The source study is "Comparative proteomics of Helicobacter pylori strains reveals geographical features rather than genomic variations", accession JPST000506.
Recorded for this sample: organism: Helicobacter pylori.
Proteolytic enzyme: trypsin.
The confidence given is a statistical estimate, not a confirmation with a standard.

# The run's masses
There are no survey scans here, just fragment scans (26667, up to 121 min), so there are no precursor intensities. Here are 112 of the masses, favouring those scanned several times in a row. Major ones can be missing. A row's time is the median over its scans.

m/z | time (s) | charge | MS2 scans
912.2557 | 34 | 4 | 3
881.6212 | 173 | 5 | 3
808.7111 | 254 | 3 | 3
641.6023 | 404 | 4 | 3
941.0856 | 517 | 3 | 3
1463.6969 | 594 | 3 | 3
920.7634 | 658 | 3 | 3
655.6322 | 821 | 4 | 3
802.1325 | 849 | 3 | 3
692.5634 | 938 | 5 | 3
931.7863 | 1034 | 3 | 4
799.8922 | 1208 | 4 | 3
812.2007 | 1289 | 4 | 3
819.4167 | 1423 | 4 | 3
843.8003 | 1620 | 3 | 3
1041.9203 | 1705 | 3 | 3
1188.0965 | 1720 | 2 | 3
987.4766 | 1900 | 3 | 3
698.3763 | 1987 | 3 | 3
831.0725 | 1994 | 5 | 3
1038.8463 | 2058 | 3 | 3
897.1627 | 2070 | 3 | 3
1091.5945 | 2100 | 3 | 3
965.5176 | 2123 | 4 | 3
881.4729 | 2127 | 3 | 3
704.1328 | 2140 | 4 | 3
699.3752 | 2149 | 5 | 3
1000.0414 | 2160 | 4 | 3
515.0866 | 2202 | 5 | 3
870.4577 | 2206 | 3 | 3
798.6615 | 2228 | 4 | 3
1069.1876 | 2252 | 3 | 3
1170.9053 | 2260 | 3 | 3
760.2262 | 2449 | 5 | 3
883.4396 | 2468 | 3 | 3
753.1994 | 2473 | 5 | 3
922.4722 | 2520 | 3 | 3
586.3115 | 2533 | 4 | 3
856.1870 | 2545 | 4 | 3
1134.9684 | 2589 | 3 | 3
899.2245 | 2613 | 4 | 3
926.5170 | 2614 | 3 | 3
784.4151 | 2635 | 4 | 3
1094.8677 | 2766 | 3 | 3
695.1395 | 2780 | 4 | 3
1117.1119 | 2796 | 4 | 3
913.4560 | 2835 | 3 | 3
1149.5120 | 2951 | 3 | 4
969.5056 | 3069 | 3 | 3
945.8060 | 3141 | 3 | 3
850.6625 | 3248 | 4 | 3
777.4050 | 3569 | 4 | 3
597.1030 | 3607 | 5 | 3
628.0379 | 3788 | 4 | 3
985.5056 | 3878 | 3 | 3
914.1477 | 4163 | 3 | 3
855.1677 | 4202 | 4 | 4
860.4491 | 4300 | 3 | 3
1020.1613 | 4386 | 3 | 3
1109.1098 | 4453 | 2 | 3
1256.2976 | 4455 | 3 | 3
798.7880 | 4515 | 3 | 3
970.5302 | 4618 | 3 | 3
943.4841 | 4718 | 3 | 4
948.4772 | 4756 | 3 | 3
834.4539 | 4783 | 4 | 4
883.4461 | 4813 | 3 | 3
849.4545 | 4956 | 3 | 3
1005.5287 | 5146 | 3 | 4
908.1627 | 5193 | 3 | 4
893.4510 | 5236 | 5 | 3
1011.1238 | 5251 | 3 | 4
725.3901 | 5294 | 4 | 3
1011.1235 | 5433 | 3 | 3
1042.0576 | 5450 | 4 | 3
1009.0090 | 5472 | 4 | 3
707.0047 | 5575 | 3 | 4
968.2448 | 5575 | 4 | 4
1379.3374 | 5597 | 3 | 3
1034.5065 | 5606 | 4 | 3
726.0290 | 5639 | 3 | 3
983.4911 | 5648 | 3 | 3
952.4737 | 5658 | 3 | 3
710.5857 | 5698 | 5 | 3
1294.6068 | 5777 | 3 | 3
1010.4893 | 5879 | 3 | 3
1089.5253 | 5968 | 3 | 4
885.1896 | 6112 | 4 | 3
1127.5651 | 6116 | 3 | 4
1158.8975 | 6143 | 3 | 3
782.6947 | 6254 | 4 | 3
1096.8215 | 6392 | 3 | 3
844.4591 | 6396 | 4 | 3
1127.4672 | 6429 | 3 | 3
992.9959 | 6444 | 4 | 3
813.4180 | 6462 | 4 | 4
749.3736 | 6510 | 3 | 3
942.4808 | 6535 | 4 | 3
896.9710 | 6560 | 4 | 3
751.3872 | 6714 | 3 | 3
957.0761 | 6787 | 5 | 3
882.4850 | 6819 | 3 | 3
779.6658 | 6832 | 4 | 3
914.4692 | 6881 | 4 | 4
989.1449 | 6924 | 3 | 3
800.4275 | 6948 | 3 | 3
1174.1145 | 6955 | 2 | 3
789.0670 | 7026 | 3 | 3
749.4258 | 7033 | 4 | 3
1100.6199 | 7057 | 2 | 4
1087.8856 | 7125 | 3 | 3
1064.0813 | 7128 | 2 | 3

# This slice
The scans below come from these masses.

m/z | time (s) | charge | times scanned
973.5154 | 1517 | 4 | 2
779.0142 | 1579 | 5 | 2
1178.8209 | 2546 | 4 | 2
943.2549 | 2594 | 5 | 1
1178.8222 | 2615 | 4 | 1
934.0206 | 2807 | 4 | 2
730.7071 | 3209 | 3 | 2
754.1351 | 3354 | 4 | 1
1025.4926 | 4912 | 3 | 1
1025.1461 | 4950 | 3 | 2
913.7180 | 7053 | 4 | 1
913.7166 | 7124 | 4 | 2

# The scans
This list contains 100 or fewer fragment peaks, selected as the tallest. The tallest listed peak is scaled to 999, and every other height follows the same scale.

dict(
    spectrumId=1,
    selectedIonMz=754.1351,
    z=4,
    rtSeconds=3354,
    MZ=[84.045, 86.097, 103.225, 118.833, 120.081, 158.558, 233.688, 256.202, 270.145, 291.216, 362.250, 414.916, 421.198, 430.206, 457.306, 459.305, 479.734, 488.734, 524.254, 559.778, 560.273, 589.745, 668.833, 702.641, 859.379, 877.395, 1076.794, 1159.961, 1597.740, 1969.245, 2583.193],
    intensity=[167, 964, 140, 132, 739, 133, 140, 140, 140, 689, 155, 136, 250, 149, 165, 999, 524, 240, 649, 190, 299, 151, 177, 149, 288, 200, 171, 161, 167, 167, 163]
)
Peptide call: [+144.1021]-AEQDSTTVAAFASSLVSGLNSSASEPAK[+144.1021], probability 60%; else another sequence or form, probability 40%
Fragment assignments:
y_1 +K[+144.1021] 291.22
y_2 +A 362.25
y_3 +P 459.31
b_7 877.40
b_7-H2O 859.38
Imm-E-H2O 84.05
Imm-L/I 86.10
Imm-F 120.08

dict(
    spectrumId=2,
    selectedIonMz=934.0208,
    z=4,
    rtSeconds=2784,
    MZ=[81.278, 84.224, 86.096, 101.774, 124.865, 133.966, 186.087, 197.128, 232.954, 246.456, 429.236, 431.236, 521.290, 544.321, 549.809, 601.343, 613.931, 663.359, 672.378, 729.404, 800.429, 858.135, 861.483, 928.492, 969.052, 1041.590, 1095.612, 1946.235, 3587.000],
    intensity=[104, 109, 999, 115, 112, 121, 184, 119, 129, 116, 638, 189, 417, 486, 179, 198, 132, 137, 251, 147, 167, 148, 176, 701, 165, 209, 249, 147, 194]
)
Peptide call: [+144.1021]-K[+144.1021]DK[+144.1021]YSLAGGLLAAGAGGGGAAVAM[+15.9949]GVGVGVGAAAVGQR, probability 60%; else another sequence or form, probability 40%
Fragment assignments:
y_6 601.34
y_7 +A 672.38
y_8 +G 729.40
y_12 1041.59
y_12^2 521.29
internal AGG 186.09
Imm-L/I 86.10

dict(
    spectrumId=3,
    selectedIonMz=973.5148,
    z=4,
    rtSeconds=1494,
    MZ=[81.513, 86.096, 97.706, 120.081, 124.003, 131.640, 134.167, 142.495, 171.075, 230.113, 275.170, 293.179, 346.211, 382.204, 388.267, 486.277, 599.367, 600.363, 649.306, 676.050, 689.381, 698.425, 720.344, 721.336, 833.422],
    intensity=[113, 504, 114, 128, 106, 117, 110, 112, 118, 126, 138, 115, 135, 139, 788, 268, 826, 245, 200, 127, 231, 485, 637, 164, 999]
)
Peptide call: [+144.1021]-AVGNIVTGTDEQTQVVLNC[+57.0215]DVLSHFPNLLSHPK[+144.1021], probability 60%; else another sequence or form, probability 40%
Fragment assignments:
y_2 +PK[+144.1021] 388.27
b_4 486.28
b_5 +I 599.37
b_6 +V 698.43
internal QT 230.11
Imm-L/I 86.10
Imm-F 120.08

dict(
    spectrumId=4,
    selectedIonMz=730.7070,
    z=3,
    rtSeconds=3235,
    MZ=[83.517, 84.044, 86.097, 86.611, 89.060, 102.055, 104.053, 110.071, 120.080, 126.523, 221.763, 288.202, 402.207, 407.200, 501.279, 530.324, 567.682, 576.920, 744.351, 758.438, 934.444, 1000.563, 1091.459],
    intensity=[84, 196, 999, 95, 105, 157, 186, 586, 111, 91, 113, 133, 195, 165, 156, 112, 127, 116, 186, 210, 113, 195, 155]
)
Peptide call: [+144.1021]-ADAVQDSEMVELVELEIR, probability 90%
Fragment assignments:
y_2 +IR 288.20
y_4 +LE 530.32
y_6 +VE 758.44
y_8 +EL 1000.56
b_3 +[+144.1021]-ADA 402.21
b_4 +V 501.28
b_6 +QD 744.35
b_9 +SEM 1091.46
Imm-E-H2O 84.04
Imm-L/I 86.10
Imm-E 102.06
Imm-M 104.05

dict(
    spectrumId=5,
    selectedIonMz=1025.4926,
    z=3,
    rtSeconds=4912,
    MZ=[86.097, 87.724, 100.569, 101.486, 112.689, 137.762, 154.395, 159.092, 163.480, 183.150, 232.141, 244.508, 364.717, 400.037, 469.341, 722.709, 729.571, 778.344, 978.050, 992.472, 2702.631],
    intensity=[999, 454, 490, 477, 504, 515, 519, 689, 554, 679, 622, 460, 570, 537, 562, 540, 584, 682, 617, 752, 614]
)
Peptide call: [+144.1021]-TPEYDELFSGDPIWATESIGGM[+15.9949]GLDGR picked at isotope +1, probability 60%; else another sequence or form, probability 40%
Fragment assignments:
y_2 +GR 232.14
y_8 778.34
b_7 992.47
Imm-L/I 86.10
Imm-W 159.09

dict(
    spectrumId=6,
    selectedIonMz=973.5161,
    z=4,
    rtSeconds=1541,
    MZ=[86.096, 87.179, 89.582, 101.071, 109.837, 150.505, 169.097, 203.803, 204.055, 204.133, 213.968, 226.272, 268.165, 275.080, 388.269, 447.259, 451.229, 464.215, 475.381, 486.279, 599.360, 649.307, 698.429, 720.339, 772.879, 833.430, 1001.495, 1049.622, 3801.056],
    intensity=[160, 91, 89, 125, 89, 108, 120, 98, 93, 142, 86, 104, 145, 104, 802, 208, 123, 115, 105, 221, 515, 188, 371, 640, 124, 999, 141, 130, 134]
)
Peptide call: [+144.1021]-AVGNIVTGTDEQTQVVLNC[+57.0215]DVLSHFPNLLSHPK[+144.1021], probability 60%; else another sequence or form, probability 40%
Fragment assignments:
y_2 +PK[+144.1021] 388.27
y_8 1049.62
b_4 486.28
b_5 +I 599.36
b_6 +V 698.43
Imm-L/I 86.10
Imm-Q 101.07

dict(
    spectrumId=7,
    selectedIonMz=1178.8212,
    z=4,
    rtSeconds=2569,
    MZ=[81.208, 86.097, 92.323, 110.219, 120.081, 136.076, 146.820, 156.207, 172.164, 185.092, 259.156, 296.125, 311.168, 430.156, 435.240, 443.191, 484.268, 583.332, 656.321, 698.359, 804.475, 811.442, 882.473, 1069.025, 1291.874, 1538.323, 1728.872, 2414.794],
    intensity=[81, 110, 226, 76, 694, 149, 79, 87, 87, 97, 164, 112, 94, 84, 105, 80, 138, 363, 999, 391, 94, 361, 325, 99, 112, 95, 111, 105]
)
Peptide call: [+144.1021]-NPQVDIAEDNAFFPSEYSLSQYTSPVSDLDGVDYPK[+144.1021]PYR, probability 60%; else another sequence or form, probability 40%
Fragment assignments:
y_3 +PYR 435.24
y_5 +PK[+144.1021] 804.48
b_1 +[+144.1021]-N 259.16
b_3 +PQ 484.27
b_4 +V 583.33
b_5 +D 698.36
b_6 +I 811.44
b_7 +A 882.47
internal PS 185.09
internal AEDN 430.16
Imm-L/I 86.10
Imm-F 120.08
Imm-Y 136.08

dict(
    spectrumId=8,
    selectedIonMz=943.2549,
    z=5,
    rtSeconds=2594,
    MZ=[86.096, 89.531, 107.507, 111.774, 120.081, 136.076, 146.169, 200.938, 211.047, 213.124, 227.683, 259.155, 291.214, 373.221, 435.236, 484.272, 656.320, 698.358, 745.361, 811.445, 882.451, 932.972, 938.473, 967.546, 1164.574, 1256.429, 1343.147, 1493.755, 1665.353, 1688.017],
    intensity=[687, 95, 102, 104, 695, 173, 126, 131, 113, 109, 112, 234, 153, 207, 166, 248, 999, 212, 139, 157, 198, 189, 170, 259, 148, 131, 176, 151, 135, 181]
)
Peptide call: [+144.1021]-NPQVDIAEDNAFFPSEYSLSQYTSPVSDLDGVDYPK[+144.1021]PYR, probability 60%; else another sequence or form, probability 40%
Fragment assignments:
y_3 +PYR 435.24
y_6 +YPK[+144.1021] 967.55
y_15^2 932.97
b_1 +[+144.1021]-N 259.16
b_3 +PQ 484.27
b_5 +VD 698.36
b_6 +I 811.45
Imm-L/I 86.10
Imm-F 120.08
Imm-Y 136.08

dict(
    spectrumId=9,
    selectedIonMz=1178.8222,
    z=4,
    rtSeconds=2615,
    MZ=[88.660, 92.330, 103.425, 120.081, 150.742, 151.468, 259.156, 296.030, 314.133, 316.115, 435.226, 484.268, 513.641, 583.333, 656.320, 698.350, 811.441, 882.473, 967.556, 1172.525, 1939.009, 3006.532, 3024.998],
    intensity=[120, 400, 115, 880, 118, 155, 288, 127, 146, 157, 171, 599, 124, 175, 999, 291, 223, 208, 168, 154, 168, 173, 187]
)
Peptide call: [+144.1021]-NPQVDIAEDNAFFPSEYSLSQYTSPVSDLDGVDYPK[+144.1021]PYR, probability 60%; else another sequence or form, probability 40%
Fragment assignments:
y_6 967.56
b_1 +[+144.1021]-N 259.16
b_3 +PQ 484.27
b_4 +V 583.33
b_5 +D 698.35
b_6 +I 811.44
b_7 +A 882.47
internal PSE 314.13
internal AED 316.12
Imm-F 120.08

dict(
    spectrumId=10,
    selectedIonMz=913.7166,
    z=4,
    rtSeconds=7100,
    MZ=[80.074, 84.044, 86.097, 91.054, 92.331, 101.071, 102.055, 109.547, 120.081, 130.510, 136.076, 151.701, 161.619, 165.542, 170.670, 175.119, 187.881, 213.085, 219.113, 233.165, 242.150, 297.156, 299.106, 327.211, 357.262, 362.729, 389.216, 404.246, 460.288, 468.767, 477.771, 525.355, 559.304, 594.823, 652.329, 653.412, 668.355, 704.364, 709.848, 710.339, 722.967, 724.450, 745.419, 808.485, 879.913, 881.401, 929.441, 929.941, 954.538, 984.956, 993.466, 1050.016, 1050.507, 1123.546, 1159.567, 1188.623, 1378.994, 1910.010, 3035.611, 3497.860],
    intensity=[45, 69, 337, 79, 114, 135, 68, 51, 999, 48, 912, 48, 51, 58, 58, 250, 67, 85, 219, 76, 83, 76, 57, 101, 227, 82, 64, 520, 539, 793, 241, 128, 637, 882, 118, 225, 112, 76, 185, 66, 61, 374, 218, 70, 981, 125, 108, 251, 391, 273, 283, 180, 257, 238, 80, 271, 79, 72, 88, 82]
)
Peptide call: [+144.1021]-VLPAQATEYAFAFIQVPQDDDARTDAVDSVVR, probability 99%
Fragment assignments:
y_1 +R 175.12
y_4 +SVV 460.29
y_7 +AVD 745.42
y_10^2 +RTD 559.30
y_11^2 +A 594.82
y_12^2 +D 652.33
y_13^2 +D 709.85
y_16^2 +PQD 879.91
y_17^2 +V 929.44
y_18^2 +Q 993.47
y_19^2 +I 1050.02
y_20^2 +F 1123.55
b_2 +[+144.1021]-VL 357.26
b_4 +PA 525.36
b_5 +Q 653.41
b_6 +A 724.45
b_8 +TE 954.54
b_10 +YA 1188.62
y_18-NH3^2 984.96
internal AF 219.11
internal IQ 242.15
internal PAQ 297.16
internal FIQ 389.22
Imm-E-H2O 84.04
Imm-L/I 86.10
Imm-Q 101.07
Imm-E 102.06
Imm-F 120.08
Imm-Y 136.08

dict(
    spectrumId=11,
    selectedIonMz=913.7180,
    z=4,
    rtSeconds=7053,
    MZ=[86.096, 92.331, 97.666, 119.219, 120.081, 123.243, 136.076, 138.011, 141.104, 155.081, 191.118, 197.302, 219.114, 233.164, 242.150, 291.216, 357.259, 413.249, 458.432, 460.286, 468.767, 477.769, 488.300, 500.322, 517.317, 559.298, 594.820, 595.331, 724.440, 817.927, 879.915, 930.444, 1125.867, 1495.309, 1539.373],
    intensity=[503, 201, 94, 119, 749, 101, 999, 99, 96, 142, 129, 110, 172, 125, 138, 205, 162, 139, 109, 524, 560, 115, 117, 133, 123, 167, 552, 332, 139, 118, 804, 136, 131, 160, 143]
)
The same precursor as scan 10. Recurring here: that scan's b_2, b_6, y_4, y_10^2, y_11^2 and y_16^2.
Peptide call: [+144.1021]-VLPAQATEYAFAFIQVPQDDDARTDAVDSVVR, probability 60%; else another sequence or form, probability 40%
Fragment assignments:
y_4 460.29
y_10^2 559.30
y_11^2 +A 594.82
y_16^2 879.92
b_2 +[+144.1021]-VL 357.26
b_6 724.44
internal AF-CO 191.12
internal AF 219.11
internal IQ 242.15
Imm-L/I 86.10
Imm-F 120.08
Imm-Y 136.08

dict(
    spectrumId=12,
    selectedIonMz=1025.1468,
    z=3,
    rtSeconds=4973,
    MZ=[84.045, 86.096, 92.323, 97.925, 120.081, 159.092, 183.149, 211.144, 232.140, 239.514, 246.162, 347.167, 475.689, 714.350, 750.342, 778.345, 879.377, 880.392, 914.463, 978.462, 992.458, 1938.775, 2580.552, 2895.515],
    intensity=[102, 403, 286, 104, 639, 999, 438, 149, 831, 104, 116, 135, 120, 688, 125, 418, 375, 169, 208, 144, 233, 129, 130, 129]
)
Peptide call: [+144.1021]-TPEYDELFSGDPIWATESIGGM[+15.9949]GLDGR, probability 90%
Fragment assignments:
y_2 +GR 232.14
y_3 +D 347.17
y_8 778.35
y_10 +SI 978.46
b_1 +[+144.1021]-T 246.16
b_5 750.34
b_6 +E 879.38
b_7 +L 992.46
y_8-CH4SO 714.35
y_10-CH4SO 914.46
internal PI-CO 183.15
internal PI 211.14
Imm-E-H2O 84.05
Imm-L/I 86.10
Imm-F 120.08
Imm-W 159.09

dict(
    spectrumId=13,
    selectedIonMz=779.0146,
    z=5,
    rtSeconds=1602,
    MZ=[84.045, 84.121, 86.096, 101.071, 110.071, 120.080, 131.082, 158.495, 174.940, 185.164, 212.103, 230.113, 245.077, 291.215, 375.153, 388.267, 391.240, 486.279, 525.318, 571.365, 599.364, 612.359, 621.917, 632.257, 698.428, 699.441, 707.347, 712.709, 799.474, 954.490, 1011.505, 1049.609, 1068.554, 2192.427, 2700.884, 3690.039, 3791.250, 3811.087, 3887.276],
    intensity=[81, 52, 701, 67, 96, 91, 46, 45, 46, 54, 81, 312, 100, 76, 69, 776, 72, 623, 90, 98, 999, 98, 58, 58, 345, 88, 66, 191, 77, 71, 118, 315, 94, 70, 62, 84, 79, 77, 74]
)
Peptide call: [+144.1021]-AVGNIVTGTDEQTQVVLNC[+57.0215]DVLSHFPNLLSHPK[+144.1021], probability 90%
Fragment assignments:
y_1 +K[+144.1021] 291.22
y_2 +P 388.27
y_3 +H 525.32
y_4 +S 612.36
y_8 1049.61
y_15^2 954.49
y_16^2 +N 1011.51
b_4 486.28
b_5 +I 599.36
b_6 +V 698.43
b_7 +T 799.47
a_5 571.37
internal PN 212.10
internal QT 230.11
internal DE 245.08
Imm-E-H2O 84.05
Imm-L/I 86.10
Imm-Q 101.07
Imm-H 110.07
Imm-F 120.08

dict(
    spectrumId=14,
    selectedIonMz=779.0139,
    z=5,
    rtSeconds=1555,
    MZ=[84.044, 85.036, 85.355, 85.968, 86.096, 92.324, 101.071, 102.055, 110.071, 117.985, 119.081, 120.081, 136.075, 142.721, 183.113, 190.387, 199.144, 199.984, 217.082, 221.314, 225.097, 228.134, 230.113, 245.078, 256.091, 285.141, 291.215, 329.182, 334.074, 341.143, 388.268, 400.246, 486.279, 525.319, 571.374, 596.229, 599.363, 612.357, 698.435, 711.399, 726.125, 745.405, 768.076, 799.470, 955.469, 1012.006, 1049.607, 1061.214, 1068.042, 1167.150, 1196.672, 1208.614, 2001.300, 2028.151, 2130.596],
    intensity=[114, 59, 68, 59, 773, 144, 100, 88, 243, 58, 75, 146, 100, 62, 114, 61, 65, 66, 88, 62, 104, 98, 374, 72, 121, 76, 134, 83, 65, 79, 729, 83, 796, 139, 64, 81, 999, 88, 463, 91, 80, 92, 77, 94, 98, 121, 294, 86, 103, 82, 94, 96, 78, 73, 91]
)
Same precursor as scan 13. Shared peaks include scan 13's b_5, b_6, b_7, y_1, y_2, y_3, y_4 and y_8.
Peptide call: [+144.1021]-AVGNIVTGTDEQTQVVLNC[+57.0215]DVLSHFPNLLSHPK[+144.1021], probability 90%
Fragment assignments:
y_1 +K[+144.1021] 291.22
y_2 +P 388.27
y_3 +H 525.32
y_4 +S 612.36
y_8 1049.61
y_9 +F 1196.67
y_17^2 1068.04
y_18^3 +V 745.41
y_19^2 +V 1167.15
b_4 486.28
b_5 +I 599.36
b_6 +V 698.44
b_7 +T 799.47
internal VV 199.14
internal TD 217.08
internal SH 225.10
internal NI 228.13
internal QT 230.11
internal DE 245.08
internal TQV 329.18
Imm-E-H2O 84.04
Imm-L/I 86.10
Imm-Q 101.07
Imm-E 102.06
Imm-H 110.07
Imm-F 120.08

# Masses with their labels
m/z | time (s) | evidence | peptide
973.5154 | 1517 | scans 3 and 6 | [+144.1021]-AVGNIVTGTDEQTQVVLNC[+57.0215]DVLSHFPNLLSHPK[+144.1021] (uncertain)
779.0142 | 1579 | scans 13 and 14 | [+144.1021]-AVGNIVTGTDEQTQVVLNC[+57.0215]DVLSHFPNLLSHPK[+144.1021]
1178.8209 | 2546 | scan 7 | [+144.1021]-NPQVDIAEDNAFFPSEYSLSQYTSPVSDLDGVDYPK[+144.1021]PYR (uncertain)
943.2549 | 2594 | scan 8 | [+144.1021]-NPQVDIAEDNAFFPSEYSLSQYTSPVSDLDGVDYPK[+144.1021]PYR (uncertain)
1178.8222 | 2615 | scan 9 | [+144.1021]-NPQVDIAEDNAFFPSEYSLSQYTSPVSDLDGVDYPK[+144.1021]PYR (uncertain)
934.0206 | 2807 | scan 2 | [+144.1021]-K[+144.1021]DK[+144.1021]YSLAGGLLAAGAGGGGAAVAM[+15.9949]GVGVGVGAAAVGQR (uncertain)
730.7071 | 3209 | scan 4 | [+144.1021]-ADAVQDSEMVELVELEIR
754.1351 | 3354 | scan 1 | [+144.1021]-AEQDSTTVAAFASSLVSGLNSSASEPAK[+144.1021] (uncertain)
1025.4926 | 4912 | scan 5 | [+144.1021]-TPEYDELFSGDPIWATESIGGM[+15.9949]GLDGR picked at isotope +1 (uncertain)
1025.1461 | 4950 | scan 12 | [+144.1021]-TPEYDELFSGDPIWATESIGGM[+15.9949]GLDGR
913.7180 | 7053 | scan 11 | [+144.1021]-VLPAQATEYAFAFIQVPQDDDARTDAVDSVVR (uncertain)
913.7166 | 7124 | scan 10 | [+144.1021]-VLPAQATEYAFAFIQVPQDDDARTDAVDSVVR